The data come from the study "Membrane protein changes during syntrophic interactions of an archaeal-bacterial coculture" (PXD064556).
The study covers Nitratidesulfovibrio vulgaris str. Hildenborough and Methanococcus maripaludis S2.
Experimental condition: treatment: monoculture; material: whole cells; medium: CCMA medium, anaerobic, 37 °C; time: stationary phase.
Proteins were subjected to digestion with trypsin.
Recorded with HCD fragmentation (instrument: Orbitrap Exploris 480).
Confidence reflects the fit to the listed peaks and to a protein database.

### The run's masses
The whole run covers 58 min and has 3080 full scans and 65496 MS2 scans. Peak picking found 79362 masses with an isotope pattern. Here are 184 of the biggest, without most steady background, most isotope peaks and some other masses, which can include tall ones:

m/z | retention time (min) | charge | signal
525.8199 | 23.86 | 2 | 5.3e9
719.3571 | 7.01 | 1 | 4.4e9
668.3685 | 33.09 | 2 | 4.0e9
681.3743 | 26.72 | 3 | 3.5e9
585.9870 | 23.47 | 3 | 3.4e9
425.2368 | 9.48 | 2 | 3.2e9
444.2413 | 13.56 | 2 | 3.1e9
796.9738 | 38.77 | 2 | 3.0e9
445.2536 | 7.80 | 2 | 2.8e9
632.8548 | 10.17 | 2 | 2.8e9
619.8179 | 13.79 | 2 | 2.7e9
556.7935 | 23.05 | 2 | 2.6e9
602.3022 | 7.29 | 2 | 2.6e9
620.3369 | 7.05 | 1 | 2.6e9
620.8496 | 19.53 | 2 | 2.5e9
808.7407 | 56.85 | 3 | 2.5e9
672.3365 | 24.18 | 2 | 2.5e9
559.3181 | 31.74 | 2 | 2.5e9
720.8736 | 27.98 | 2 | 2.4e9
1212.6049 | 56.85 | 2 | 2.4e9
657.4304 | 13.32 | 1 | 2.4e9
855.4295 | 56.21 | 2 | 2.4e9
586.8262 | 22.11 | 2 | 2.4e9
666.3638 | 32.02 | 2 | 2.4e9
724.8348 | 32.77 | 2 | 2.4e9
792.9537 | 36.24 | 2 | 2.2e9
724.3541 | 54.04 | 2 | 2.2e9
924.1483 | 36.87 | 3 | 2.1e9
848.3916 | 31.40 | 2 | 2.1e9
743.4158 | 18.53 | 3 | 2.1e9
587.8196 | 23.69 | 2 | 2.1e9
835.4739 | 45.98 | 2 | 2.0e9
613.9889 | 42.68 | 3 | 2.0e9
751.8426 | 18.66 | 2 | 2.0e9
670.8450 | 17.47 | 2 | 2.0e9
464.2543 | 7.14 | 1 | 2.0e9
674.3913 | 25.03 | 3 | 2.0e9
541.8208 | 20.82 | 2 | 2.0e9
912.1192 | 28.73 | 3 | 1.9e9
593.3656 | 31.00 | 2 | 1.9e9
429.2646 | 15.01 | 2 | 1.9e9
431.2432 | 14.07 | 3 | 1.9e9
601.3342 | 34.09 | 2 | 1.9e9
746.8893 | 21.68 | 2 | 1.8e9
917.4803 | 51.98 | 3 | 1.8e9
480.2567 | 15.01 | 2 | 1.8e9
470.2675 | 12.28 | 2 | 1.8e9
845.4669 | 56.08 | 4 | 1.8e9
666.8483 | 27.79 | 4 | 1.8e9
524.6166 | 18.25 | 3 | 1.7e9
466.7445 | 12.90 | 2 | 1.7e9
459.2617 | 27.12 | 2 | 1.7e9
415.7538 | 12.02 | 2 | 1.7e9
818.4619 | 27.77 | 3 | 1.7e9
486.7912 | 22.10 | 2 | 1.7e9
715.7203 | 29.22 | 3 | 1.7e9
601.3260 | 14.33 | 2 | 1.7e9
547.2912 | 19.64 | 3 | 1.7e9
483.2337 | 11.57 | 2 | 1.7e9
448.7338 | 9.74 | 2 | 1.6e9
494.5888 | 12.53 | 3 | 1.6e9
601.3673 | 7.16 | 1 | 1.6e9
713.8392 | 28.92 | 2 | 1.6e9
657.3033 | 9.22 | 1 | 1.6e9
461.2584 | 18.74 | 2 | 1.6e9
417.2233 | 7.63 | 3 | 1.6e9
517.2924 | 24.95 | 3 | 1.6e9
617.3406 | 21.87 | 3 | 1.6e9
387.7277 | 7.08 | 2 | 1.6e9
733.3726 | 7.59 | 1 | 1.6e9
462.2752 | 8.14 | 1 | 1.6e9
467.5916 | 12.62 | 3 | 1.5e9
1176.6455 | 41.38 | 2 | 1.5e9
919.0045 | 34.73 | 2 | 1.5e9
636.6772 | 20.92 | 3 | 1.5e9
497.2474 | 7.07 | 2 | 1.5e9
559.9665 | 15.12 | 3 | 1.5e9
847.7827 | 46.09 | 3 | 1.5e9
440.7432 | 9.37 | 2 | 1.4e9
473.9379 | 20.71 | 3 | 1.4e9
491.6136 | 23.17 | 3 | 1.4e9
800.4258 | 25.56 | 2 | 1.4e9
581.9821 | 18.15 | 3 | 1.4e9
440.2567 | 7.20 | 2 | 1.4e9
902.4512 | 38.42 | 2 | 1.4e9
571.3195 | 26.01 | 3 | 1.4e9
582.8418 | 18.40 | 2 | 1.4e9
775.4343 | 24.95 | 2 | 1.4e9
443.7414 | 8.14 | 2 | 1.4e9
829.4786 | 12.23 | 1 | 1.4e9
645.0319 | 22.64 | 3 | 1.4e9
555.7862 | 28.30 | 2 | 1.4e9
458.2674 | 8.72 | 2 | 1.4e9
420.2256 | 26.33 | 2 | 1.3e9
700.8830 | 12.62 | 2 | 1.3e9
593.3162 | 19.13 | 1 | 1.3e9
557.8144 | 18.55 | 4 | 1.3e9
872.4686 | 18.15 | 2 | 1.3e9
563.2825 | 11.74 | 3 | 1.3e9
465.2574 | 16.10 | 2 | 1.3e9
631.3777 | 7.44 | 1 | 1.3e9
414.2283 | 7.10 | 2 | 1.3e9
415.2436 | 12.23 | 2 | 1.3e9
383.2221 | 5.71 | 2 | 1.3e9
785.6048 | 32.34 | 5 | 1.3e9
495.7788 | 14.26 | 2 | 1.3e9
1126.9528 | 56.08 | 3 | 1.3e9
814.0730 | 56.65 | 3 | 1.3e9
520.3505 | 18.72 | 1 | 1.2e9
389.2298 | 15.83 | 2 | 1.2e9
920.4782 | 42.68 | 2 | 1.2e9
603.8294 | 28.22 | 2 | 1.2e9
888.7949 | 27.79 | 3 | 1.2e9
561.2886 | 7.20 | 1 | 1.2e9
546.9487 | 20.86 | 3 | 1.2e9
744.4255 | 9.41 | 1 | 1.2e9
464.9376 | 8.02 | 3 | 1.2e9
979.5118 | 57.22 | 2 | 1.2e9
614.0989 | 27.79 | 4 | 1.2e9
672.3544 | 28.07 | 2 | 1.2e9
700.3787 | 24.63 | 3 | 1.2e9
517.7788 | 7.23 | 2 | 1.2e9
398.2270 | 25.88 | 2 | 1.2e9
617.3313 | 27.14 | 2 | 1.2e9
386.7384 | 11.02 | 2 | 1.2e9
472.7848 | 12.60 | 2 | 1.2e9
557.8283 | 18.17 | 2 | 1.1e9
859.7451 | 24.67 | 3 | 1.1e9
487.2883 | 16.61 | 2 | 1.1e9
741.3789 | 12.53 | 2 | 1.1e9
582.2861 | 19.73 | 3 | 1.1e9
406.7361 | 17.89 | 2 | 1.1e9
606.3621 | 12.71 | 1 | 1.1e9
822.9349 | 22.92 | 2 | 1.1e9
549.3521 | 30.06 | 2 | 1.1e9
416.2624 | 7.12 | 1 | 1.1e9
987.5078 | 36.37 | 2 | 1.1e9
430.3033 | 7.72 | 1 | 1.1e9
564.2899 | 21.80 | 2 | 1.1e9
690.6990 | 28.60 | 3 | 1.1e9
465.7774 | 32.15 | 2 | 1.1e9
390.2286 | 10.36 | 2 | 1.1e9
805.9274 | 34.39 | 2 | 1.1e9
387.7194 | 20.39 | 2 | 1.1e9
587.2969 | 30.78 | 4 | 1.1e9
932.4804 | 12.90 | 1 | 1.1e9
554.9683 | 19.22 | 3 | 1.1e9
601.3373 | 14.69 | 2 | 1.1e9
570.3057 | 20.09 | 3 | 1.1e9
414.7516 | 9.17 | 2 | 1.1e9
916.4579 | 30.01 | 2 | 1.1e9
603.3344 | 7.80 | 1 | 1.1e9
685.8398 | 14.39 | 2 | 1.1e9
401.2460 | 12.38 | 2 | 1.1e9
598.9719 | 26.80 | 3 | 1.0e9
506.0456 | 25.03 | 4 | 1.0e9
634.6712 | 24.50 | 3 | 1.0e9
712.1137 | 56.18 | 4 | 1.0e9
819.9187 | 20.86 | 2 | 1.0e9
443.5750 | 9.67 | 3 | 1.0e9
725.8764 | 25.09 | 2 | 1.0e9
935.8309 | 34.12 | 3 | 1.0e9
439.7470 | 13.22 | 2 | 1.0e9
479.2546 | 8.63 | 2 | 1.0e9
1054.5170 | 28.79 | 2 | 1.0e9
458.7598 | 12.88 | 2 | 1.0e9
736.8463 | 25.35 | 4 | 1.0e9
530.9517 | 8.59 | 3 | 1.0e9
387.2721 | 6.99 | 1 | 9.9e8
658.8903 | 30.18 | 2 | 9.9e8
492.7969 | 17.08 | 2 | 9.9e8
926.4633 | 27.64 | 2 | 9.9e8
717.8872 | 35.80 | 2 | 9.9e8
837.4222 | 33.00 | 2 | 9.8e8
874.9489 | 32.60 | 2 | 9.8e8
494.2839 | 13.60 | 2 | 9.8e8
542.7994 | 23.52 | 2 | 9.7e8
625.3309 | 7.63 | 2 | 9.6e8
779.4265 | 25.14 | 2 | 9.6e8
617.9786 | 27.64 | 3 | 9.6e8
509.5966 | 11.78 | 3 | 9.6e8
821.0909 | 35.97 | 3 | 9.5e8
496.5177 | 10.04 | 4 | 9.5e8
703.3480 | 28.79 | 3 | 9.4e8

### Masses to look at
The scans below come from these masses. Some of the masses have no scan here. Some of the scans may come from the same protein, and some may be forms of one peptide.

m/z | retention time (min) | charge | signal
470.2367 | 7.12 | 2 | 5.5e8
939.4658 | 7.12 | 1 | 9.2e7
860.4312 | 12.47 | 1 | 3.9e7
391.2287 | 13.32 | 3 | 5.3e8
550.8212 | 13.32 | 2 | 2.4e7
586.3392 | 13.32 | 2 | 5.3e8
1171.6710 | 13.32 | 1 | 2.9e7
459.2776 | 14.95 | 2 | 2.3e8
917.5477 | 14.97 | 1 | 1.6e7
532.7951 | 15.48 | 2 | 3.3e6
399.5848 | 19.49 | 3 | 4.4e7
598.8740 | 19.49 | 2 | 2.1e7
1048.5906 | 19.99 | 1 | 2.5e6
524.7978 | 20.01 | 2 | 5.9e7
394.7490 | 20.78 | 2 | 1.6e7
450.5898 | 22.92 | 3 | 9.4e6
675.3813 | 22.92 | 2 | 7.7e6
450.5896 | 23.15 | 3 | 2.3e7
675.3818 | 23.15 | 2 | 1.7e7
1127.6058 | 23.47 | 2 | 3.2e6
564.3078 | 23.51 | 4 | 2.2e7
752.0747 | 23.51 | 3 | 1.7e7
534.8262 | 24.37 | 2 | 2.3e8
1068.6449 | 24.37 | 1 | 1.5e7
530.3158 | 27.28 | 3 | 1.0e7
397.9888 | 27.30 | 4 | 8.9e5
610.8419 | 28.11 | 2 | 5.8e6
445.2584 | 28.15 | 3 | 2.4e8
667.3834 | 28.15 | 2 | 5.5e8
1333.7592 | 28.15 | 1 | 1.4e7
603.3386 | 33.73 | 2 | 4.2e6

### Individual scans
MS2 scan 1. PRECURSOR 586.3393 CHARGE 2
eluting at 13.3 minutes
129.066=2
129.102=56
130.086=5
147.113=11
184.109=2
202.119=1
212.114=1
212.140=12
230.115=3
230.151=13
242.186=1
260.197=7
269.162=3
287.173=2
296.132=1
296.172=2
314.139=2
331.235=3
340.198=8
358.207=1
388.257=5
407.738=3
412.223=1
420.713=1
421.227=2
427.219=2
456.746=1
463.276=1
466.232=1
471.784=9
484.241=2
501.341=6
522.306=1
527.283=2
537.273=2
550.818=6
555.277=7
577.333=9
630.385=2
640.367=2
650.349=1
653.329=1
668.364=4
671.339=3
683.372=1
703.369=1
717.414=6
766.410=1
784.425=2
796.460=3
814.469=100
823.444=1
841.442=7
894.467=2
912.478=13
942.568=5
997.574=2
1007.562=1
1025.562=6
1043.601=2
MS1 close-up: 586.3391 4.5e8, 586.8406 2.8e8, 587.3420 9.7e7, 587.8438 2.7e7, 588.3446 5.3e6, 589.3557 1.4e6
Assignments: y1 +K (147.113); y2 +L (260.197); y3 +A (331.235); y4 +G (388.257); y5 +L (501.341); y6 +E (630.385); y7 +S (717.414); y8 +P (814.469); y8++ (407.738); y9 +K (942.568); y9++ (471.784); y10 +T (1043.601); y10++ (522.306); y11++ +G (550.818); b2 +AG (129.066); b3 +T (230.115); b4 +K (358.207); b7 +PSE (671.339); b8 +L (784.425); b9 +G (841.442); b9++ (421.227); b10 +A (912.478); b10++ (456.746); b11 +L (1025.562); y1-H2O (129.102); y1-NH3 (130.086); y2-H2O (242.186); y8-H2O (796.460); y9-NH3++ (463.276); b4-H2O (340.198); b7-H2O (653.329); b8-H2O (766.410); b9-H2O (823.444); b9-H2O++ (412.223); b10-H2O (894.467); b11-H2O (1007.562); a3 (202.119); a11 (997.574); prec-H2O++ (577.333); internal-TK-H2O (212.140); internal-TK (230.151); internal-GTK-H2O (269.162); internal-GTK (287.173); internal-PSEL (427.219); internal-PSELG (484.241); internal-PSELGA (555.277)
Suggested sequence: AGTKPSELGALK
Certainty: 99%
Other candidates: none

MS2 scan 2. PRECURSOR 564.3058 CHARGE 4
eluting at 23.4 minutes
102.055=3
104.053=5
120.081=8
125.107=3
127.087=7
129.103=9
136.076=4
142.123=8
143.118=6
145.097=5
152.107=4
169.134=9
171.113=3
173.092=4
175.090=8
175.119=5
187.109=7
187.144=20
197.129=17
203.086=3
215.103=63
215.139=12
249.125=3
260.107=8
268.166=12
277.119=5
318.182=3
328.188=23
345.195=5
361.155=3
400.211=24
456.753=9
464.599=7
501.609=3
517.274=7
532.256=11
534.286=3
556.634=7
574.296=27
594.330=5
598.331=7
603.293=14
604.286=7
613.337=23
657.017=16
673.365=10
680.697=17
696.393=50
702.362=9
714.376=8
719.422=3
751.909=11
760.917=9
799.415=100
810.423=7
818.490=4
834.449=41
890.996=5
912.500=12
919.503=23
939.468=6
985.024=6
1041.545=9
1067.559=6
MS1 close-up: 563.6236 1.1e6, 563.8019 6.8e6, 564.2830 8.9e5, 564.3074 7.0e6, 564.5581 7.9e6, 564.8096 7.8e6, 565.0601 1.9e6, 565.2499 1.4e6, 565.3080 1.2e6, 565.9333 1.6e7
Assignments: y1 +R (175.119); y5 (517.274); y6 +G (574.296); y7 +V (673.365); y8 +H (810.423); y9 +E (939.468); y10 +K (1067.559); y10++ (534.286); y11++ +K (598.331); y13++ +PV (696.393); y13+++ (464.599); y14++ +E (760.917); y15++ +F (834.449); y15+++ (556.634); y16++ +I (890.996); y17++ +G (919.503); y17+++ (613.337); y18++ +M (985.024); y18+++ (657.017); y19+++ +A (680.697); y20+++ +T (714.376); b2 +LT (215.139); b11++ (594.330); y14-H2O++ (751.909); b2-H2O (197.129); b3-H2O (268.166); b10-H2O (1041.545); a2 (187.144); internal-GI-CO (143.118); internal-TA-CO (145.097); internal-GI (171.113); internal-TA (173.092); internal-AM-CO (175.090); internal-AM (203.086); internal-FE-CO (249.125); internal-AMG (260.107); internal-FE (277.119); internal-GIF (318.182); internal-TAMG (361.155); internal-PVKKEH (719.422); Imm-E (102.055); Imm-M (104.053); Imm-F (120.081)
Suggested sequence: LTAMGIFEPVKKEHVGPASSR
Certainty: 99%
Other candidates: none

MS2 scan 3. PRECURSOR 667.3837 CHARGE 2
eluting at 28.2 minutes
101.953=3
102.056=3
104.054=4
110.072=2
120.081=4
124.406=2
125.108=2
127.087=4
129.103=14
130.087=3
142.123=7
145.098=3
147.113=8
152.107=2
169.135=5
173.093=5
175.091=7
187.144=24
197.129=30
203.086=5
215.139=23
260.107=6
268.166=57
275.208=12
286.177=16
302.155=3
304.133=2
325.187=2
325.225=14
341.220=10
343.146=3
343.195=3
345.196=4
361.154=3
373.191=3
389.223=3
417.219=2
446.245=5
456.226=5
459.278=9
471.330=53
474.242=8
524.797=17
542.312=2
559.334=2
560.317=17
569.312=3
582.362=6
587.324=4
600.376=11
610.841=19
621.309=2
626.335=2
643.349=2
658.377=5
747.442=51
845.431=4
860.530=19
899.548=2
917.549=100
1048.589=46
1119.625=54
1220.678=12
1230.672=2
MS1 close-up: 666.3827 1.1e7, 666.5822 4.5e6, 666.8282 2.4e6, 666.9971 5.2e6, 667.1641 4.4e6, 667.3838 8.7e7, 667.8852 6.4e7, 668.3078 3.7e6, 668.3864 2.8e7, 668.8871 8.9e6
Relative to scan 2, the neutral mass is about 920.44 Da lighter. The peaks in common include scan 2's b2. Moved by the same mass, divided by the ion's charge: that scan's y10 to 147.113 (y1 here), y17++ to 459.278 (y8++ here), y18++ to 524.797 (y9++ here).
Assignments: y1 +K (147.113); y2 +K (275.208); y4 +PV (471.330); y5 +E (600.376); y6 +F (747.442); y7 +I (860.530); y8 +G (917.549); y8++ (459.278); y9 +M (1048.589); y9++ (524.797); y10 +A (1119.625); y10++ (560.317); y11 +T (1220.678); y11++ (610.841); b2 +LT (215.139); b3 +A (286.177); b4 +M (417.219); b5 +G (474.242); b6 +I (587.324); y1-H2O (129.103); y1-NH3 (130.087); y5-H2O (582.362); b2-H2O (197.129); b3-H2O (268.166); b5-H2O (456.226); b6-H2O (569.312); b8-H2O (845.431); a2 (187.144); a4 (389.223); a5 (446.245); prec-H2O++ (658.377); internal-TA-CO (145.098); internal-TA (173.093); internal-AM-CO (175.091); internal-AM (203.086); internal-AMG (260.107); internal-MGI (302.155); internal-TAM (304.133); internal-PVK (325.225); internal-TAMG (361.154); internal-AMGI (373.191); Imm-E (102.056); Imm-M (104.054); Imm-F (120.081)
Suggested sequence: LTAMGIFEPVKK
Certainty: 99%
Other candidates: none

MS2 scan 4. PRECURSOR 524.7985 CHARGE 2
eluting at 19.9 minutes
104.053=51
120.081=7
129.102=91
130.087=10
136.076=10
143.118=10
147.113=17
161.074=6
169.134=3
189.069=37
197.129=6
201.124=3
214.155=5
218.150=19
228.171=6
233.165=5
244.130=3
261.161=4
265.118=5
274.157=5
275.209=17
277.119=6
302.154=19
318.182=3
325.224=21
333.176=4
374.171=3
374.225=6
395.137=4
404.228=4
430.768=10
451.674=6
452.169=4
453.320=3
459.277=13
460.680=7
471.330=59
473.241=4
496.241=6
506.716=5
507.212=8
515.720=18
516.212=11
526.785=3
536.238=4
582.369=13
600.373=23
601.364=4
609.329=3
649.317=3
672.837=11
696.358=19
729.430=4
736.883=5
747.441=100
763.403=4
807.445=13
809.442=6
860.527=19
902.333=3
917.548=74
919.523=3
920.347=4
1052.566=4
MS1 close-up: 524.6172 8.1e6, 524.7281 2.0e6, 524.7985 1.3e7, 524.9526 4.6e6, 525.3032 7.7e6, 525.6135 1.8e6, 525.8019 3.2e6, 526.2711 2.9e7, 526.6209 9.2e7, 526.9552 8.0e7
Compared with scan 3, the neutral mass is about 285.17 Da lighter. The peaks in common include that scan's y1, y2, y4, y5, y6, y7, y8 and y8++. Moved by the same mass: scan 3's b5 to 189.069 (b2 here), b6 to 302.154 (b3 here).
Assignments: y1 +K (147.113); y2 +K (275.209); y4 +PV (471.330); y5 +E (600.373); y6 +F (747.441); y6++ (374.225); y7 +I (860.527); y7++ (430.768); y8 +G (917.548); y8++ (459.277); b2 +MG (189.069); b3 +I (302.154); y1-H2O (129.102); y1-NH3 (130.087); y4-H2O (453.320); y6-H2O (729.430); a2 (161.074); a3 (274.157); internal-PV-CO (169.134); internal-PV (197.129); internal-VK (228.171); internal-IF-CO (233.165); internal-IF (261.161); internal-FE (277.119); internal-GIF (318.182); internal-PVK (325.224); internal-FEP (374.171); internal-FEPV (473.241); Imm-M (104.053); Imm-F (120.081)
Suggested sequence: MGIFEPVKK
Certainty: 99%
Other candidates: none

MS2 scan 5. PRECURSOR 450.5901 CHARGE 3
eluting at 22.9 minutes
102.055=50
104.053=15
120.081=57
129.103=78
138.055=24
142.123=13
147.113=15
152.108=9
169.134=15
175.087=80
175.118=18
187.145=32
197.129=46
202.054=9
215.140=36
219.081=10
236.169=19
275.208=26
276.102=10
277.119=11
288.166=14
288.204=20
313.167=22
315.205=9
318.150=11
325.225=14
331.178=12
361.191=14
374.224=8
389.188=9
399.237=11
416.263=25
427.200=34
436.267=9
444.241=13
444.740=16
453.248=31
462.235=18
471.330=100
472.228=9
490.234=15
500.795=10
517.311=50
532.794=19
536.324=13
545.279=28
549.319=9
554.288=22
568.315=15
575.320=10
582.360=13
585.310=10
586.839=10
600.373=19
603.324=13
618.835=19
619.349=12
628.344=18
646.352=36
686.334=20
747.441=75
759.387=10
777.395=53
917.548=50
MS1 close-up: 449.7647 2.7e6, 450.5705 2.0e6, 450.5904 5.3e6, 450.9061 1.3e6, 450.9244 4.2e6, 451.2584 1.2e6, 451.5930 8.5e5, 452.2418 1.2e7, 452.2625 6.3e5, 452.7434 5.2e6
Relative to scan 3, the neutral mass is about 16.00 Da heavier. Shared peaks include that scan's b2, y1, y2, y4, y5, y6 and y8. Shifted by that mass, divided by the ion's charge: scan 3's b5 to 490.234, b6 to 603.324, y9++ to 532.794, y10++ to 568.315, y11++ to 618.835.
Assignments: y1 +K (147.113); y2 +K (275.208); y4 +PV (471.330); y4++ (236.169); y5 +E (600.373); y6 +F (747.441); y6++ (374.224); y8 +GI (917.548); y9++ +M(+15.99) (532.794); y10++ +A (568.315); y11++ +T (618.835); b2 +LT (215.140); b5 +AM(+15.99)G (490.234); b6 +I (603.324); y1-H2O (129.103); y5-H2O (582.360); y9-CH4SO++ (500.795); y11-CH4SO++ (586.839); b2-H2O (197.129); b5-H2O (472.228); b6-H2O (585.310); a2 (187.145); a6 (575.320); internal-AM(+15.99) (219.081); internal-AM(+15.99)G (276.102); internal-FE (277.119); internal-M(+15.99)GI (318.150); internal-PVK (325.225); internal-AM(+15.99)GI (389.188); Imm-E (102.055); Imm-M (104.053); Imm-F (120.081)
Suggested sequence: LTAM(+15.99)GIFEPVKK
Certainty: 99%
Other candidates: none

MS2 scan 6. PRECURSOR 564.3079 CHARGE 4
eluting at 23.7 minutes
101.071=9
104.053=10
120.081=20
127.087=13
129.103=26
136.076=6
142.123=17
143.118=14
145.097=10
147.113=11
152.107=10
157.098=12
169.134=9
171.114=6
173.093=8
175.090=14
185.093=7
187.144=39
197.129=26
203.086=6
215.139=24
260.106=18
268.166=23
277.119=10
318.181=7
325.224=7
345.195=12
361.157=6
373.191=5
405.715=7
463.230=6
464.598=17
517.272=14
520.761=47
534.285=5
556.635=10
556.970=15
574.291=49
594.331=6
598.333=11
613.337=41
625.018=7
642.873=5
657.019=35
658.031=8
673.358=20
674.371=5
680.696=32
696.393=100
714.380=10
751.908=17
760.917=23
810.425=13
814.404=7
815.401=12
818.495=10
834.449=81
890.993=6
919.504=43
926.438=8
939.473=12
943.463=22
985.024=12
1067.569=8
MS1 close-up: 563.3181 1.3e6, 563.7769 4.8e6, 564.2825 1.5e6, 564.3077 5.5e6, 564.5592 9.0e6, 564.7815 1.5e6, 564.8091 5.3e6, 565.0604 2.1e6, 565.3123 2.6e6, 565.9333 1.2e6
Same precursor as scan 2 and at about the same time. Recurring here: that scan's y15+++, y16++, y17++, y17+++, y18++, y18+++, y19+++ and y20+++.
Assignments: y5 (517.272); y6 +G (574.291); y7 +V (673.358); y8 +H (810.425); y8++ (405.715); y9 +E (939.473); y10 +K (1067.569); y10++ (534.285); y11++ +K (598.333); y13++ +PV (696.393); y13+++ (464.598); y14++ +E (760.917); y15++ +F (834.449); y15+++ (556.635); y16++ +I (890.993); y17++ +G (919.504); y17+++ (613.337); y18++ +M (985.024); y18+++ (657.019); y19+++ +A (680.696); y20+++ +T (714.380); b2 +LT (215.139); b11++ (594.331); y14-H2O++ (751.908); b2-H2O (197.129); b3-H2O (268.166); a2 (187.144); internal-VG-CO (129.103); internal-GI-CO (143.118); internal-TA-CO (145.097); internal-VG (157.098); internal-GI (171.114); internal-TA (173.093); internal-AM-CO (175.090); internal-AM (203.086); internal-AMG (260.106); internal-FE (277.119); internal-GIF (318.181); internal-PVK (325.224); internal-TAMG (361.157); internal-AMGI (373.191); Imm-M (104.053); Imm-F (120.081); y15+++ isotope (556.970)
Suggested sequence: LTAMGIFEPVKKEHVGPASSR
Certainty: 99%
Other candidates: none

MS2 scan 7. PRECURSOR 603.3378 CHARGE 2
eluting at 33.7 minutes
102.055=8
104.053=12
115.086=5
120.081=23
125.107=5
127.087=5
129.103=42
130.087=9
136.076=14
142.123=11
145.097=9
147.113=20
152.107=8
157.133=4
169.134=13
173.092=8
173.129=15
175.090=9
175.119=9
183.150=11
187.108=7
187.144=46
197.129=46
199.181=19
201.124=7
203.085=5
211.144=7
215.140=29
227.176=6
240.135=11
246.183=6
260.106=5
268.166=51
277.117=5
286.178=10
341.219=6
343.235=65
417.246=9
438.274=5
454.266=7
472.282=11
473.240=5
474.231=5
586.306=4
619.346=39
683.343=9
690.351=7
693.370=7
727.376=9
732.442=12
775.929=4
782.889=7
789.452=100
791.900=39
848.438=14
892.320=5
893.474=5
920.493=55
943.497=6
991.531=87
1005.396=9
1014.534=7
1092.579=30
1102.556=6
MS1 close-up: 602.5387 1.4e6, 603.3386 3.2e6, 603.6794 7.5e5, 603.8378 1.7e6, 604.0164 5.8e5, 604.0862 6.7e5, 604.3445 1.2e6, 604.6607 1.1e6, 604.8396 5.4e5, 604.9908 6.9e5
Compared with scan 3, this peptide measures about 128.09 Da lighter. The peaks in common include that scan's b2, b3 and y1. Moved by the same mass: that scan's y4 to 343.235 (y3 here), y5 to 472.282 (y4 here), y6 to 619.346 (y5 here), y8 to 789.452 (y7 here), y9 to 920.493 (y8 here).
Assignments: y1 +K (147.113); y2 +V (246.183); y3 +P (343.235); y4 +E (472.282); y5 +F (619.346); y7 +GI (789.452); y8 +M (920.493); y9 +A (991.531); y10 +T (1092.579); b2 +LT (215.140); b3 +A (286.178); y1-H2O (129.103); y1-NH3 (130.087); y4-H2O (454.266); b2-H2O (197.129); b3-H2O (268.166); a2 (187.144); internal-TA-CO (145.097); internal-TA (173.092); internal-AM-CO (175.090); internal-AM (203.085); internal-AMG (260.106); internal-FE (277.117); internal-FEPV (473.240); Imm-E (102.055); Imm-M (104.053); Imm-F (120.081)
Suggested sequence: LTAMGIFEPVK
Certainty: 99%
Other candidates: none

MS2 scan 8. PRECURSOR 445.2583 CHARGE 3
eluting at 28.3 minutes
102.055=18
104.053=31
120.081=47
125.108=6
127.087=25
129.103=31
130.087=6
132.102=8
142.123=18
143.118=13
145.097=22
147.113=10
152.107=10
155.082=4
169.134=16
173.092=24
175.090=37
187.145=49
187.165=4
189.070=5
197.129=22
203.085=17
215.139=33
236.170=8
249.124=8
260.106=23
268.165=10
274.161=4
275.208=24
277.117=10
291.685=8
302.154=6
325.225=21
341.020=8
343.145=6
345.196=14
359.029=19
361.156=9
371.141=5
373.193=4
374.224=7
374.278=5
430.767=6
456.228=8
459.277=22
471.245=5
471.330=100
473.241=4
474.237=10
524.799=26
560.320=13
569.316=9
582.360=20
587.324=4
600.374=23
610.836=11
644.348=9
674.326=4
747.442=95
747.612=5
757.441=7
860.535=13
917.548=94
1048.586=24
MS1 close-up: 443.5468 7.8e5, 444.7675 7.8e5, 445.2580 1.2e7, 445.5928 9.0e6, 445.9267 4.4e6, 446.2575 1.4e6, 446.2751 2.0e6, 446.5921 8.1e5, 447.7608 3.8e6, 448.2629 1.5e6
Same neutral mass as scan 3, in a different charge state and at about the same time. The peaks in common include that scan's y6, y7, y8, y8++, y9, y9++, y10++ and y11++.
Assignments: y1 +K (147.113); y2 +K (275.208); y3 +V (374.278); y4 +P (471.330); y4++ (236.170); y5 +E (600.374); y6 +F (747.442); y6++ (374.224); y7 +I (860.535); y7++ (430.767); y8 +G (917.548); y8++ (459.277); y9 +M (1048.586); y9++ (524.799); y10++ +A (560.320); y11++ +T (610.836); b2 +LT (215.139); b5 +AMG (474.237); b6 +I (587.324); y1-H2O (129.103); y1-NH3 (130.087); y5-H2O (582.360); y5-H2O++ (291.685); b2-H2O (197.129); b3-H2O (268.165); b5-H2O (456.228); b6-H2O (569.316); a2 (187.145); internal-TA-CO (145.097); internal-TA-H2O (155.082); internal-TA (173.092); internal-AM-CO (175.090); internal-MG (189.070); internal-AM (203.085); internal-FE-CO (249.124); internal-AMG (260.106); internal-FE (277.117); internal-MGI (302.154); internal-PVK (325.225); internal-TAMG (361.156); internal-AMGI (373.193); internal-FEPV (473.241); Imm-E (102.055); Imm-M (104.053); Imm-F (120.081)
Suggested sequence: LTAMGIFEPVKK
Certainty: 99%
Other candidates: none

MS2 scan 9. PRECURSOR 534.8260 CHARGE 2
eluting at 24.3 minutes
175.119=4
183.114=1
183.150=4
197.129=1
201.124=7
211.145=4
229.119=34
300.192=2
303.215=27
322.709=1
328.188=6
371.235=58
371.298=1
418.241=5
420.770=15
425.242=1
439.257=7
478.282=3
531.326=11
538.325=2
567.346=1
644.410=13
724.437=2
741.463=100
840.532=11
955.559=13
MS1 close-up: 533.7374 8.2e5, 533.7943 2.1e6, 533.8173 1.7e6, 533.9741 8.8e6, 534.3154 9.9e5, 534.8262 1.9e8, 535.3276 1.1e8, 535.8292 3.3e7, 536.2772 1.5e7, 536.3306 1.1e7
Assignments: y1 +R (175.119); y2 +K (303.215); y3 +D (418.241); y4 +I (531.326); y5 +L (644.410); y5++ (322.709); y6 +P (741.463); y6++ (371.235); y7 +V (840.532); y7++ (420.770); y8 +D (955.559); y8++ (478.282); b2 +ID (229.119); b3 +V (328.188); b4 +P (425.242); b5 +L (538.325); y6-NH3 (724.437); b8-NH3++ (439.257); a2 (201.124); a3 (300.192); internal-PL-CO (183.150); internal-VP (197.129); internal-PL (211.145)
Suggested sequence: IDVPLIDKR
Certainty: 99%
Other candidates: none

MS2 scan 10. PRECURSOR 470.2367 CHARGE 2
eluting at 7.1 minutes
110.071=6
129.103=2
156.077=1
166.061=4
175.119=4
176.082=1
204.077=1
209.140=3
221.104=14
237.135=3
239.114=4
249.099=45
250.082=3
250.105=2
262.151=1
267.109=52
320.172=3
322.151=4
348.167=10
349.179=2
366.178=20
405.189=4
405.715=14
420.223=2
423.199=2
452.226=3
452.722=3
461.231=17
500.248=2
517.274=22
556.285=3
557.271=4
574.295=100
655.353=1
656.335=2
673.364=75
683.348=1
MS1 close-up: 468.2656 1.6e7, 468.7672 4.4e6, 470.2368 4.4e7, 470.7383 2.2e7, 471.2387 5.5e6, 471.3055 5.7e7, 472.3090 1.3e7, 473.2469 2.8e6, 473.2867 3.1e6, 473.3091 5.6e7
Compared with scan 2, the neutral mass is about 1314.74 Da lighter. The peaks in common include that scan's y1, y5, y6 and y7.
Assignments: y1 +R (175.119); y2 +S (262.151); y3 +S (349.179); y4 +A (420.223); y5 +P (517.274); y6 +G (574.295); y7 +V (673.364); y8++ +H (405.715); b2 +EH (267.109); b3 +V (366.178); b4 +G (423.199); y5-NH3 (500.248); y6-H2O (556.285); y6-NH3 (557.271); y7-H2O (655.353); y7-NH3 (656.335); b2-H2O (249.099); b3-H2O (348.167); b4-H2O (405.189); a2 (239.114); prec-H2O++ (461.231); internal-HV-CO (209.140); internal-HV (237.135); Imm-H (110.071)
Suggested sequence: EHVGPASSR
Certainty: 99%
Other candidates: none

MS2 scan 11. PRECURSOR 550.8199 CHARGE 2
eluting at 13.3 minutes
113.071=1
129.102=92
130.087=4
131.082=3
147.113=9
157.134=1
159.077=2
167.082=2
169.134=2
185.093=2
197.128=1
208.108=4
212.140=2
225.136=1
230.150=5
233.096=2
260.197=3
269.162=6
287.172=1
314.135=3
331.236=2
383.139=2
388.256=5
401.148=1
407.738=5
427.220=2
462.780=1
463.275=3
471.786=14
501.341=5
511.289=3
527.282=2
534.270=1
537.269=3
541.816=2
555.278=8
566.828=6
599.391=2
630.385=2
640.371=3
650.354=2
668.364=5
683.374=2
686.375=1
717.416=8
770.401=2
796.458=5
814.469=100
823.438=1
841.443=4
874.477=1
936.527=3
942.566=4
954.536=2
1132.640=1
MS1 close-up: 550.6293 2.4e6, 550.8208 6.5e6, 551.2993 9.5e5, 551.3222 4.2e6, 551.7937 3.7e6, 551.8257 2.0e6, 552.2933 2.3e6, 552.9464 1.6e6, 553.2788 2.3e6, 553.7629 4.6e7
Against scan 1, the neutral mass is about 71.04 Da lighter. The two peak together, so the shorter may have broken off the longer in the ion source. Shared peaks include scan 1's y4, y5, y6, y7, y8, y8++, y9 and y9++. Moved by the same mass: that scan's b3 to 159.077 (b2 here), b4 to 287.172 (b3 here), b9 to 770.401 (b8 here), b10 to 841.443 (b9 here), b11 to 954.536 (b10 here).
Assignments: y1 +K (147.113); y2 +L (260.197); y3 +A (331.236); y4 +G (388.256); y5 +L (501.341); y6 +E (630.385); y7 +S (717.416); y8 +P (814.469); y8++ (407.738); y9 +K (942.566); y9++ (471.786); b2 +GT (159.077); b3 +K (287.172); b8 (770.401); b9 +A (841.443); b10 +L (954.536); y1-H2O (129.102); y1-NH3 (130.087); y8-H2O (796.458); y9-H2O++ (462.780); y9-NH3++ (463.275); b3-H2O (269.162); b9-H2O (823.438); a2 (131.082); prec-H2O++ (541.816); internal-PS-H2O (167.082); internal-PS (185.093); internal-TK-H2O (212.140); internal-TK (230.150); internal-PSE (314.135); internal-PSEL (427.220); internal-PSELGA (555.278)
Suggested sequence: GTKPSELGALK
Certainty: 99%
Other candidates: none

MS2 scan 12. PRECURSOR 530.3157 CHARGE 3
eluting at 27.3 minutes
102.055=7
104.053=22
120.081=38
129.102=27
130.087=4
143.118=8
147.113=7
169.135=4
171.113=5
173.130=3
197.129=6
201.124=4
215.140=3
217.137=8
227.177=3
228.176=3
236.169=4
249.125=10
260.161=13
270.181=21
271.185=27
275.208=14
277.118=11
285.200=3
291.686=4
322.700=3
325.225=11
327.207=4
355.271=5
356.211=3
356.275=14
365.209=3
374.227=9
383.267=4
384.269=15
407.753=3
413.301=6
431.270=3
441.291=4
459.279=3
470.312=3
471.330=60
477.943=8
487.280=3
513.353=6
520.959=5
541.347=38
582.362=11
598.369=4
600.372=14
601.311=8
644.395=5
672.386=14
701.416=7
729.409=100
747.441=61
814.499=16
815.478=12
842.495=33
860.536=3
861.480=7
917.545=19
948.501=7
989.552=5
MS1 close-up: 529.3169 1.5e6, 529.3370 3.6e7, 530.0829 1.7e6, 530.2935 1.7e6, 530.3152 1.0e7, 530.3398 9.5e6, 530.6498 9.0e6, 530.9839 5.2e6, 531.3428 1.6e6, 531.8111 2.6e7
Compared with scan 8, this peptide measures about 255.17 Da heavier. The peaks in common include that scan's y4, y4++, y5, y6, y6++, y7, y8 and y8++. Moved by the same mass: that scan's b2 to 470.312 (b4 here), b5 to 729.409 (b7 here), b6 to 842.495 (b8 here).
Assignments: y1 +K (147.113); y2 +K (275.208); y4 +PV (471.330); y4++ (236.169); y5 +E (600.372); y6 +F (747.441); y6++ (374.227); y7 +I (860.536); y8 +G (917.545); y8++ (459.279); b4 (470.312); b5 +A (541.347); b6 +M (672.386); b7 +G (729.409); b7++ (365.209); b8 +I (842.495); b9 +F (989.552); y1-H2O (129.102); y1-NH3 (130.087); y5-H2O (582.362); y5-H2O++ (291.686); b2-NH3++ (120.081); a5 (513.353); a6 (644.395); a7 (701.416); a8 (814.499); internal-GI-CO (143.118); internal-PV-CO (169.135); internal-GI (171.113); internal-PV (197.129); internal-LT (215.140); internal-FE-CO (249.125); internal-FE (277.118); internal-PVK (325.225); Imm-E (102.055); Imm-M (104.053)
Suggested sequence: VRLTAMGIFEPVKK
Certainty: 99%
Other candidates: none

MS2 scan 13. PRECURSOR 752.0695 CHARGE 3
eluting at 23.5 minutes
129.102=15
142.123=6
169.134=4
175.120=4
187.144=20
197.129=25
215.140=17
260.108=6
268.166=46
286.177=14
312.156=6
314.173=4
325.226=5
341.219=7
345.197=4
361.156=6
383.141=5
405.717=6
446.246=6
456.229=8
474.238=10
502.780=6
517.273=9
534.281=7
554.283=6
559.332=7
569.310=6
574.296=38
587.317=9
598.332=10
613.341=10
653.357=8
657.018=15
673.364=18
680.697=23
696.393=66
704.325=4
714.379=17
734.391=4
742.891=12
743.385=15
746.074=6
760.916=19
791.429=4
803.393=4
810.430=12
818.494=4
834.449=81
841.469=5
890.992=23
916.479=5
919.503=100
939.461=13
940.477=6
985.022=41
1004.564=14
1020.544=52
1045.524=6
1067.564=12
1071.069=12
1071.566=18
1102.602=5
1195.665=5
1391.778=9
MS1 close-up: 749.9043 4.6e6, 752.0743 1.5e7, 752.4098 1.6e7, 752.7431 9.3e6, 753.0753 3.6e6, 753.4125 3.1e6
The same neutral mass as scan 2, in a different charge state and at about the same time. Recurring here: scan 2's y13++, y14++, y15++, y16++, y17++, y18++, y18+++ and y19+++.
Assignments: y1 +R (175.120); y5 (517.273); y6 +G (574.296); y7 +V (673.364); y8 +H (810.430); y8++ (405.717); y9 +E (939.461); y10 +K (1067.564); y10++ (534.281); y11 +K (1195.665); y11++ (598.332); y13 +PV (1391.778); y13++ (696.393); y14++ +E (760.916); y15++ +F (834.449); y16++ +I (890.992); y17++ +G (919.503); y18++ +M (985.022); y18+++ (657.018); y19++ +A (1020.544); y19+++ (680.697); y20++ +T (1071.069); b2 +LT (215.140); b3 +A (286.177); b5 +MG (474.238); b6 +I (587.317); b7 +F (734.391); b14++ (791.429); b2-H2O (197.129); b3-H2O (268.166); b5-H2O (456.229); b6-H2O (569.310); b13-NH3++ (714.379); a2 (187.144); a5 (446.246); a6 (559.332); prec-H2O+++ (746.074); internal-AMG (260.108); internal-PVK (325.226); internal-TAMG (361.156); y20++ isotope (1071.566)
Suggested sequence: LTAMGIFEPVKKEHVGPASSR
Certainty: 90%
Other candidates: none

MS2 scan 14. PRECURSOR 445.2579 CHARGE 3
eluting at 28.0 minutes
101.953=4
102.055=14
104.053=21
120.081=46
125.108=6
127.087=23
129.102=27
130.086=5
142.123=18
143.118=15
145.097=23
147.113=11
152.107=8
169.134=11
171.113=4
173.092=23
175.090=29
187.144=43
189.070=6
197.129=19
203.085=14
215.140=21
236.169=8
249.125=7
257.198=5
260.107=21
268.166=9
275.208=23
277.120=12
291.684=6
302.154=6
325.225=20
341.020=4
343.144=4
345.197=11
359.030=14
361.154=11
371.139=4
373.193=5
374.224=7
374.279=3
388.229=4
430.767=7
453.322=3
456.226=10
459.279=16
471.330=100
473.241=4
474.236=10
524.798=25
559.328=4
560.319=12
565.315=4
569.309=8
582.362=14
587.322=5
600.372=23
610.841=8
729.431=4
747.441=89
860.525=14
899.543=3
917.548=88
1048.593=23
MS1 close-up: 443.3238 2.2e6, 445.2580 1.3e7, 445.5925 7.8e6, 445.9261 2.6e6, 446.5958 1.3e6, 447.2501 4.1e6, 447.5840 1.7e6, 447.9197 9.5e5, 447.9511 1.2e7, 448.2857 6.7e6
Same neutral mass as scan 3, in a different charge state and at about the same time. Shared peaks include scan 3's y6, y7, y8, y8++, y9, y9++, y10++ and y11++.
Assignments: y1 +K (147.113); y2 +K (275.208); y3 +V (374.279); y4 +P (471.330); y4++ (236.169); y5 +E (600.372); y6 +F (747.441); y6++ (374.224); y7 +I (860.525); y7++ (430.767); y8 +G (917.548); y8++ (459.279); y9 +M (1048.593); y9++ (524.798); y10++ +A (560.319); y11++ +T (610.841); b2 +LT (215.140); b5 +AMG (474.236); b6 +I (587.322); y1-H2O (129.102); y1-NH3 (130.086); y2-H2O (257.198); y4-H2O (453.322); y5-H2O (582.362); y5-H2O++ (291.684); y6-H2O (729.431); y8-H2O (899.543); b2-H2O (197.129); b3-H2O (268.166); b5-H2O (456.226); b6-H2O (569.309); a2 (187.144); a6 (559.328); internal-GI-CO (143.118); internal-TA-CO (145.097); internal-GI (171.113); internal-TA (173.092); internal-AM-CO (175.090); internal-MG (189.070); internal-AM (203.085); internal-FE-CO (249.125); internal-AMG (260.107); internal-FE (277.120); internal-MGI (302.154); internal-PVK (325.225); internal-TAMG (361.154); internal-AMGI (373.193); internal-FEPV (473.241); Imm-E (102.055); Imm-M (104.053); Imm-F (120.081)
Suggested sequence: LTAMGIFEPVKK
Certainty: 99%
Other candidates: none

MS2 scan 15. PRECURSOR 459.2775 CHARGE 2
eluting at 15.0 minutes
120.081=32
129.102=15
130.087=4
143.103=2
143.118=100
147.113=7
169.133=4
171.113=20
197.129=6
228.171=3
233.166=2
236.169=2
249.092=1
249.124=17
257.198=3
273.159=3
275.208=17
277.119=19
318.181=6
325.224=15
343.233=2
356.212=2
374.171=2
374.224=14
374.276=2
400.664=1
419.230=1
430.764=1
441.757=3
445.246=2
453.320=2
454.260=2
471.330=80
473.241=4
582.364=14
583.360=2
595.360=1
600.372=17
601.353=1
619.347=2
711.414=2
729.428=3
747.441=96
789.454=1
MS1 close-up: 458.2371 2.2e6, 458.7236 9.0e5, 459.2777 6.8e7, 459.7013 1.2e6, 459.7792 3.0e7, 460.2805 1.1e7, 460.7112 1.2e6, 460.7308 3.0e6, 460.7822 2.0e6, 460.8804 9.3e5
Relative to scan 4, this peptide measures about 131.04 Da lighter. Recurring here: scan 4's y1, y2, y4, y5, y6, y6++ and y7++. Shifted by that mass: scan 4's b3 to 171.113 (b2 here).
Assignments: y1 +K (147.113); y2 +K (275.208); y3 +V (374.276); y4 +P (471.330); y4++ (236.169); y5 +E (600.372); y6 +F (747.441); y6++ (374.224); y7++ +I (430.764); b2 +GI (171.113); b3 +F (318.181); y1-H2O (129.102); y1-NH3 (130.087); y2-H2O (257.198); y4-H2O (453.320); y5-H2O (582.364); y6-H2O (729.428); a2 (143.118); internal-PV-CO (169.133); internal-PV (197.129); internal-VK (228.171); internal-FE-CO (249.124); internal-FE (277.119); internal-PVK (325.224); internal-FEP (374.171); internal-FEPV (473.241); Imm-F (120.081)
Suggested sequence: GIFEPVKK
Certainty: 99%
Other candidates: none

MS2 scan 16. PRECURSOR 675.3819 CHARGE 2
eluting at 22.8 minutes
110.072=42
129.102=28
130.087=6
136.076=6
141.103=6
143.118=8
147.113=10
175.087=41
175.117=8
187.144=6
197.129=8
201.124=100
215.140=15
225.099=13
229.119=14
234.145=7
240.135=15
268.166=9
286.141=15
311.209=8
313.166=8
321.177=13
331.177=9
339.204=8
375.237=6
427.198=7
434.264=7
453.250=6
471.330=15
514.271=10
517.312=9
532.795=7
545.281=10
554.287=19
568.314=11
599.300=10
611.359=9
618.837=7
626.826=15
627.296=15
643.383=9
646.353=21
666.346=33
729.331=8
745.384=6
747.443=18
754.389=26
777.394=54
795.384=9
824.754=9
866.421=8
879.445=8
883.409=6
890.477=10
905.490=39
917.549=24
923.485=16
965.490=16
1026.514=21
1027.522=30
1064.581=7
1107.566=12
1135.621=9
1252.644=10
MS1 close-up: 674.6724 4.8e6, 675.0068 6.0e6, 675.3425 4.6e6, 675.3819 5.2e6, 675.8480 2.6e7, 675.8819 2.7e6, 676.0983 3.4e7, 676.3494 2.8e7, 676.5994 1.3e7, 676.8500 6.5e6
The same neutral mass as scan 5, in a different charge state and at about the same time. Shared peaks include that scan's b2, y1, y4, y6, y8, y9++, y10++ and y11++.
Assignments: y1 +K (147.113); y4 +PVK (471.330); y6 +FE (747.443); y8 +GI (917.549); y9 +M(+15.99) (1064.581); y9++ (532.795); y10 +A (1135.621); y10++ (568.314); y11++ +T (618.837); b2 +LT (215.140); y1-H2O (129.102); y1-NH3 (130.087); b2-H2O (197.129); b3-H2O (268.166); a2 (187.144); prec-CH4SO++ (643.383)
Suggested sequence: LTAM(+15.99)GIFEPVKK
Certainty: 99%
Other candidates: none
Probably mixed in: DIGITSMHPAAVPGTPQHGHYVISSK/4 at m/z 675.85, with b2 (229.119); y2 (234.145); b3 (286.141); y3 (321.177); y4 (434.264); y8 (890.477); y11 (1252.644)

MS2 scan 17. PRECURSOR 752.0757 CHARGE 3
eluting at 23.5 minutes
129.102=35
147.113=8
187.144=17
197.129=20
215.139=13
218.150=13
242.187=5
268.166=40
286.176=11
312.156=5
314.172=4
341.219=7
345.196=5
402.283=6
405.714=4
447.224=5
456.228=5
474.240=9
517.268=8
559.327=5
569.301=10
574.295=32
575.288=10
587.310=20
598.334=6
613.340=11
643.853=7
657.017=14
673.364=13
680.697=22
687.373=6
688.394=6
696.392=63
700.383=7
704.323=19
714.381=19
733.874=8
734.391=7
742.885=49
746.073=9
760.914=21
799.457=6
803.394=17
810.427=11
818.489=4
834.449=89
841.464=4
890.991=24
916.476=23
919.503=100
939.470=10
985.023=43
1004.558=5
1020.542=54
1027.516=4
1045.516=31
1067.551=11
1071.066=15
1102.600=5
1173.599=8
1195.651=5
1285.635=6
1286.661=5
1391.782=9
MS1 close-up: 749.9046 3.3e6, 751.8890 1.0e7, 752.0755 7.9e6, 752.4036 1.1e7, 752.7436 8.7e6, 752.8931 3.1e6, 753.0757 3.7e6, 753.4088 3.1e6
Same neutral mass as scan 6, at another charge and at about the same time. Shared peaks include scan 6's y13++, y14++, y15++, y16++, y17++, y18++, y18+++ and y19+++.
Assignments: y5 (517.268); y6 +G (574.295); y7 +V (673.364); y8 +H (810.427); y8++ (405.714); y9 +E (939.470); y10 +K (1067.551); y11 +K (1195.651); y11++ (598.334); y13 +PV (1391.782); y13++ (696.392); y14++ +E (760.914); y15++ +F (834.449); y16++ +I (890.991); y17++ +G (919.503); y18++ +M (985.023); y18+++ (657.017); y19++ +A (1020.542); y19+++ (680.697); y20++ +T (1071.066); b2 +LT (215.139); b3 +A (286.176); b5 +MG (474.240); b7 +IF (734.391); b2-H2O (197.129); b3-H2O (268.166); b5-H2O (456.228); b13-NH3++ (714.381); a2 (187.144); prec-H2O+++ (746.073); internal-GIFE (447.224)
Suggested sequence: LTAMGIFEPVKKEHVGPASSR
Certainty: 99%
Other candidates: none

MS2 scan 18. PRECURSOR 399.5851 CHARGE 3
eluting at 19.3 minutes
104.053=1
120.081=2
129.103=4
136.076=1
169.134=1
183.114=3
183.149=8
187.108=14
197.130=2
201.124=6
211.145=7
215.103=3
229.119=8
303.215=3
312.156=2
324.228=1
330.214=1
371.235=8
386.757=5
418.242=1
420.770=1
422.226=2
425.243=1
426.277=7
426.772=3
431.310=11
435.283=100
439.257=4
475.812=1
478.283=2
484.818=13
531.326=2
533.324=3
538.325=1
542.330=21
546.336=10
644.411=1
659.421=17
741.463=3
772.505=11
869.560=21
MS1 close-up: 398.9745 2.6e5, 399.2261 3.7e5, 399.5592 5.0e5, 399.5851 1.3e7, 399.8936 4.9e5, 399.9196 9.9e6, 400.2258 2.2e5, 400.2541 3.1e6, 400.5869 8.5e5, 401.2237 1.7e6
Relative to scan 9, the neutral mass is about 128.10 Da heavier. Recurring here: that scan's b2, b4 and b5. Shifted by that mass: that scan's y1 to 303.215 (y2 here), y2 to 431.310 (y3 here), y3 to 546.336 (y4 here), y4 to 659.421 (y5 here), y5 to 772.505 (y6 here).
Assignments: y2 +RK (303.215); y3 +K (431.310); y4 +D (546.336); y5 +I (659.421); y5++ (330.214); y6 +L (772.505); y6++ (386.757); y7 +P (869.560); y7++ (435.283); y8++ +V (484.818); y9++ +D (542.330); b2 +ID (229.119); b4 +VP (425.243); b5 +L (538.325); y1-H2O (129.103); y7-H2O++ (426.277); y7-NH3++ (426.772); y8-H2O++ (475.812); y9-H2O++ (533.324); b8-NH3++ (439.257); a2 (201.124); internal-VP-CO (169.134); internal-PL-CO (183.149); internal-DV-CO (187.108); internal-VP (197.130); internal-PL (211.145); internal-DV (215.103); internal-DVP (312.156); internal-PLI (324.228)
Suggested sequence: IDVPLIDKRK
Certainty: 99%
Other candidates: none

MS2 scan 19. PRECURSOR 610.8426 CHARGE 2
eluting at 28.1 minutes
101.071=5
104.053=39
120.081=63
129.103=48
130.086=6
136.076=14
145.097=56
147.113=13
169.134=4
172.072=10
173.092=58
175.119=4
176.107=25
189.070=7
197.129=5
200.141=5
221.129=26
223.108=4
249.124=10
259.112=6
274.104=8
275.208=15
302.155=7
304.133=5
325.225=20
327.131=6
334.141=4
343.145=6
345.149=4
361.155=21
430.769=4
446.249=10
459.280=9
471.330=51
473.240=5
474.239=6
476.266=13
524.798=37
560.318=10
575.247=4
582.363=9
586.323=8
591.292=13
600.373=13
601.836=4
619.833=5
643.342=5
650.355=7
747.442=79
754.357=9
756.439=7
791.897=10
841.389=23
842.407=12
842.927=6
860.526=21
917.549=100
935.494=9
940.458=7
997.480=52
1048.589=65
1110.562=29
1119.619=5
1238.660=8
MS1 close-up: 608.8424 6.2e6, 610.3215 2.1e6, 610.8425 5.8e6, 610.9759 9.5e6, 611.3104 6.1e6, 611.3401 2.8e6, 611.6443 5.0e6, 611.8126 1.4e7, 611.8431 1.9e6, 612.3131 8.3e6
Relative to scan 14, this peptide measures about 113.08 Da lighter. Recurring here: that scan's y6, y7, y7++, y8, y8++, y9, y9++ and y10++. Shifted by that mass: that scan's b5 to 361.155 (b4 here), b6 to 474.239 (b5 here).
Assignments: y1 +K (147.113); y2 +K (275.208); y4 +PV (471.330); y5 +E (600.373); y6 +F (747.442); y7 +I (860.526); y7++ (430.769); y8 +G (917.549); y8++ (459.280); y9 +M (1048.589); y9++ (524.798); y10 +A (1119.619); y10++ (560.318); b2 +TA (173.092); b3 +M (304.133); b4 +G (361.155); b5 +I (474.239); y1-H2O (129.103); y1-NH3 (130.086); y5-H2O (582.363); b4-H2O (343.145); a2 (145.097); prec-H2O++ (601.836); internal-PV-CO (169.134); internal-MG (189.070); internal-PV (197.129); internal-MGI (302.155); internal-PVK (325.225); internal-FEPV (473.240); Imm-M (104.053); Imm-F (120.081)
Suggested sequence: TAMGIFEPVKK
Certainty: 99%
Other candidates: none

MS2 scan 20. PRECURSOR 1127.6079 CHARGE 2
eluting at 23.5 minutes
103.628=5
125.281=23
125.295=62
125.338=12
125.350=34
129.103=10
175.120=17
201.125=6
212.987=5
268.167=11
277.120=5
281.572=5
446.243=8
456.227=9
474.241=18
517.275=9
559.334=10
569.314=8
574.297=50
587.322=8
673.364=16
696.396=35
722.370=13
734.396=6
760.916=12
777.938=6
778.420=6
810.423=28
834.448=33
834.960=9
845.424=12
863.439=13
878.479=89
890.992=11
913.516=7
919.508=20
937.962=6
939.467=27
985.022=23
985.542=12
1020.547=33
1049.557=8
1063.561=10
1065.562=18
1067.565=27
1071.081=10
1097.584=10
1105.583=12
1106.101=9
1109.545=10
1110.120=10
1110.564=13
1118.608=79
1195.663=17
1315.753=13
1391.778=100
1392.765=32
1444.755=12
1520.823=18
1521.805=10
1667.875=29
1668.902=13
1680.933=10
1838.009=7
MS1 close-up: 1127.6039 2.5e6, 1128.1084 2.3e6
Same neutral mass as scan 6, in a different charge state and at about the same time. Recurring here: scan 6's y9, y10, y13++, y14++, y15++, y16++, y17++ and y18++.
Assignments: y1 +R (175.120); y5 (517.275); y6 +G (574.297); y7 +V (673.364); y8 +H (810.423); y9 +E (939.467); y10 +K (1067.565); y11 +K (1195.663); y13 +PV (1391.778); y13++ (696.396); y14 +E (1520.823); y14++ (760.916); y15 +F (1667.875); y15++ (834.448); y16++ +I (890.992); y17 +G (1838.009); y17++ (919.508); y18++ +M (985.022); y19++ +A (1020.547); y20++ +T (1071.081); b5 (474.241); b6 +I (587.322); b7 +F (734.396); b8 +E (863.439); b12 (1315.753); b15 +EHV (1680.933); y10-H2O (1049.557); b3-H2O (268.167); b5-H2O (456.227); b6-H2O (569.314); b8-H2O (845.424); a5 (446.243); a6 (559.334); prec-H2O++ (1118.608); internal-FE (277.120)
Suggested sequence: LTAMGIFEPVKKEHVGPASSR
Certainty: 99%
Other candidates: none

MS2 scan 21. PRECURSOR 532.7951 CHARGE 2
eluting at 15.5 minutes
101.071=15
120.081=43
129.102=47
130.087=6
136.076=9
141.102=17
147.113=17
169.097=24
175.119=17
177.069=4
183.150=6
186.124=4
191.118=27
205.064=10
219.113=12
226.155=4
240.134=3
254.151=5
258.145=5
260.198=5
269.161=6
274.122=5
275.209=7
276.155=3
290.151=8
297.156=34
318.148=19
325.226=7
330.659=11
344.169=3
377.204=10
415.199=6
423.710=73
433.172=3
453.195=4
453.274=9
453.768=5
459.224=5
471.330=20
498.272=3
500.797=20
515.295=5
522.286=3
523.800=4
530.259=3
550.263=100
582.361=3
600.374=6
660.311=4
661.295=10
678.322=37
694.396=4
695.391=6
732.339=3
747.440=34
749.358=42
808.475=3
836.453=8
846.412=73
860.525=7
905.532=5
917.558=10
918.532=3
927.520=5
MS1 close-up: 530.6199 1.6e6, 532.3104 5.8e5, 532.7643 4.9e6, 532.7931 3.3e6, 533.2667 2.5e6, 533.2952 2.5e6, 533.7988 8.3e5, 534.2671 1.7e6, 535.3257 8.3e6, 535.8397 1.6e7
Relative to scan 4, the neutral mass is about 15.99 Da heavier. Shared peaks include scan 4's y1, y2, y4, y5, y6 and y7. Shifted by that mass: that scan's b2 to 205.064, b3 to 318.148.
Assignments: y1 +K (147.113); y2 +K (275.209); y4 +PV (471.330); y5 +E (600.374); y6 +F (747.440); y7 +I (860.525); b2 +M(+15.99)G (205.064); b3 +I (318.148); y1-H2O (129.102); y1-NH3 (130.087); y5-H2O (582.361); b3-CH4SO (254.151); b5-CH4SO (530.259); a2 (177.069); a3 (290.151); prec-CH4SO++ (500.797); internal-PVK (325.226); Imm-F (120.081)
Suggested sequence: M(+15.99)GIFEPVKK
Certainty: 99%
Other candidates: none

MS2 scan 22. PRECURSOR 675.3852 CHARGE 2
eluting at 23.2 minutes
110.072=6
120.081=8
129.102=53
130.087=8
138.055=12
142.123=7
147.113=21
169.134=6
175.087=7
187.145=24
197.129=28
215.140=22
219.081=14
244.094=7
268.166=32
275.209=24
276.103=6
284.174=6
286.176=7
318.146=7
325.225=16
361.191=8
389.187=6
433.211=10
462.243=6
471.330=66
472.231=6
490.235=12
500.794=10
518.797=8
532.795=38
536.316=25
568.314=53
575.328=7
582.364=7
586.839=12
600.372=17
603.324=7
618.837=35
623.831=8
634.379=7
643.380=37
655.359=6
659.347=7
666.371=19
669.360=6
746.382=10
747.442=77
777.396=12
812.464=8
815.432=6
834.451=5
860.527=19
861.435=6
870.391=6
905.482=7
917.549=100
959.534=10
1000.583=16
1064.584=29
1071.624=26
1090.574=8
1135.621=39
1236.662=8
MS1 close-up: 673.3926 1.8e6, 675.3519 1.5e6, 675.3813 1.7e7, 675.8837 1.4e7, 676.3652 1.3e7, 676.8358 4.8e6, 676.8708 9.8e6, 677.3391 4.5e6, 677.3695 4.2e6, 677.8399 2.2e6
The same precursor as scan 16 and at about the same time. The peaks in common include scan 16's y4, y6, y8, y9, y9++, y10, y10++ and y11++.
Assignments: y1 +K (147.113); y2 +K (275.209); y4 +PV (471.330); y5 +E (600.372); y6 +F (747.442); y7 +I (860.527); y8 +G (917.549); y9 +M(+15.99) (1064.584); y9++ (532.795); y10 +A (1135.621); y10++ (568.314); y11 +T (1236.662); y11++ (618.837); b2 +LT (215.140); b3 +A (286.176); b4 +M(+15.99) (433.211); b5 +G (490.235); b6 +I (603.324); y1-H2O (129.102); y1-NH3 (130.087); y5-H2O (582.364); y9-CH4SO (1000.583); y9-CH4SO++ (500.794); y10-CH4SO (1071.624); y10-CH4SO++ (536.316); y11-CH4SO++ (586.839); b2-H2O (197.129); b3-H2O (268.166); b8-CH4SO (815.432); a2 (187.145); a5 (462.243); a6 (575.328); prec-CH4SO++ (643.380); prec-H2O++ (666.371); internal-AM(+15.99) (219.081); internal-AM(+15.99)G (276.103); internal-M(+15.99)GI (318.146); internal-PVK (325.225); internal-AM(+15.99)GI (389.187); Imm-F (120.081)
Suggested sequence: LTAM(+15.99)GIFEPVKK
Certainty: 99%
Other candidates: none

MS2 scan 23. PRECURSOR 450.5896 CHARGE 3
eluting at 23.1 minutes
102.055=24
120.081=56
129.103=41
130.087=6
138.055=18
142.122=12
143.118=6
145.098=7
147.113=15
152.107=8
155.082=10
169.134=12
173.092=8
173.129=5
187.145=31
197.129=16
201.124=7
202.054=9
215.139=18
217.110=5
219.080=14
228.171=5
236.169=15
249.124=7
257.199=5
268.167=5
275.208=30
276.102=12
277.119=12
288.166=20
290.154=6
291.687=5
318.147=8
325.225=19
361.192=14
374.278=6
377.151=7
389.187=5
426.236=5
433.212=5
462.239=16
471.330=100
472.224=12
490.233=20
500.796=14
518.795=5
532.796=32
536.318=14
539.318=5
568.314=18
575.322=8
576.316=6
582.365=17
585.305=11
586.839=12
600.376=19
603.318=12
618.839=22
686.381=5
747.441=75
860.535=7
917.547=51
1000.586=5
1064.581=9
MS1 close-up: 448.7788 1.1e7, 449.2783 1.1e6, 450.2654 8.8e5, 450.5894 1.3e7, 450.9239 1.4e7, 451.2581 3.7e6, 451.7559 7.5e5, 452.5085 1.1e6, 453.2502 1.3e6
Same precursor as scan 5 and at about the same time. The peaks in common include that scan's y4, y4++, y5, y6, y8, y9++, y10++ and y11++.
Assignments: y1 +K (147.113); y2 +K (275.208); y3 +V (374.278); y4 +P (471.330); y4++ (236.169); y5 +E (600.376); y6 +F (747.441); y8 +GI (917.547); y9 +M(+15.99) (1064.581); y9++ (532.796); y10++ +A (568.314); y11++ +T (618.839); b2 +LT (215.139); b4 +AM(+15.99) (433.212); b5 +G (490.233); b6 +I (603.318); y1-H2O (129.103); y1-NH3 (130.087); y2-H2O (257.199); y5-H2O (582.365); y5-H2O++ (291.687); y9-CH4SO (1000.586); y9-CH4SO++ (500.796); y10-CH4SO++ (536.318); y11-CH4SO++ (586.839); b2-H2O (197.129); b3-H2O (268.167); b5-CH4SO (426.236); b5-H2O (472.224); b6-CH4SO (539.318); b6-H2O (585.305); a2 (187.145); a5 (462.239); a6 (575.322); internal-TA-CO (145.098); internal-TA-H2O (155.082); internal-TA (173.092); internal-AM(+15.99) (219.080); internal-VK (228.171); internal-FE-CO (249.124); internal-AM(+15.99)G (276.102); internal-FE (277.119); internal-M(+15.99)GI (318.147); internal-PVK (325.225); internal-TAM(+15.99)G (377.151); internal-AM(+15.99)GI (389.187); Imm-E (102.055); Imm-F (120.081)
Suggested sequence: LTAM(+15.99)GIFEPVKK
Certainty: 99%
Other candidates: none

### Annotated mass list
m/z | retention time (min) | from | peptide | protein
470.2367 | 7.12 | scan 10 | EHVGPASSR | eif5a
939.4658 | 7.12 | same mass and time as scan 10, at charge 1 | EHVGPASSR | eif5a
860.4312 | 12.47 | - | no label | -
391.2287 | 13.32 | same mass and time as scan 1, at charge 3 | AGTKPSELGALK | eif5a
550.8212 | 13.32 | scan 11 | GTKPSELGALK | eif5a
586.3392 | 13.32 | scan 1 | AGTKPSELGALK | eif5a
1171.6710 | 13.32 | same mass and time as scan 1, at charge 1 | AGTKPSELGALK | eif5a
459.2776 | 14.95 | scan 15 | GIFEPVKK | eif5a
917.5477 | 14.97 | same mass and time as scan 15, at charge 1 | GIFEPVKK | eif5a
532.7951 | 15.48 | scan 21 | M(+15.99)GIFEPVKK | eif5a
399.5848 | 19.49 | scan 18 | IDVPLIDKRK | eif5a
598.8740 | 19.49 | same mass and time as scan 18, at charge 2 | IDVPLIDKRK | eif5a
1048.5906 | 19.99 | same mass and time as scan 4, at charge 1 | MGIFEPVKK | eif5a
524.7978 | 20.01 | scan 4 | MGIFEPVKK | eif5a
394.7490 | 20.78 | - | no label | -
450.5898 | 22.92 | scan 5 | LTAM(+15.99)GIFEPVKK | eif5a
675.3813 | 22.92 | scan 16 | LTAM(+15.99)GIFEPVKK | eif5a
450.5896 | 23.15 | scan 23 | LTAM(+15.99)GIFEPVKK | eif5a
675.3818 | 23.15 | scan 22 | LTAM(+15.99)GIFEPVKK | eif5a
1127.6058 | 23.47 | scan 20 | LTAMGIFEPVKKEHVGPASSR | eif5a
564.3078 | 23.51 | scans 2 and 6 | LTAMGIFEPVKKEHVGPASSR | eif5a
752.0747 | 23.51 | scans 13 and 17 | LTAMGIFEPVKKEHVGPASSR | eif5a
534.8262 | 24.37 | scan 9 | IDVPLIDKR | eif5a
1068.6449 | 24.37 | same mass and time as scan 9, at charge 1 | IDVPLIDKR | eif5a
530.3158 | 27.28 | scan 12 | VRLTAMGIFEPVKK | eif5a
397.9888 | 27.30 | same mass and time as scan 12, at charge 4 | VRLTAMGIFEPVKK | eif5a
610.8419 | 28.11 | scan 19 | TAMGIFEPVKK | eif5a
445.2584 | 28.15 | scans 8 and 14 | LTAMGIFEPVKK | eif5a
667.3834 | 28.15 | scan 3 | LTAMGIFEPVKK | eif5a
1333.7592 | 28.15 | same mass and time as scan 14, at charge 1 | LTAMGIFEPVKK | eif5a
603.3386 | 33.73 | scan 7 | LTAMGIFEPVK | eif5a

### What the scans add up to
- Scans 1, 2, 3, 4, 5, 6, 7, 8, 9, 10, 11, 12, 13, 14, 15, 16, 17, 18, 19, 20, 21, 22 and 23: 12 peptides of Translation initiation factor 5A (eif5a, Q6LYN8). These scans cover residues 2-13 and 43-75 of its 131 residues.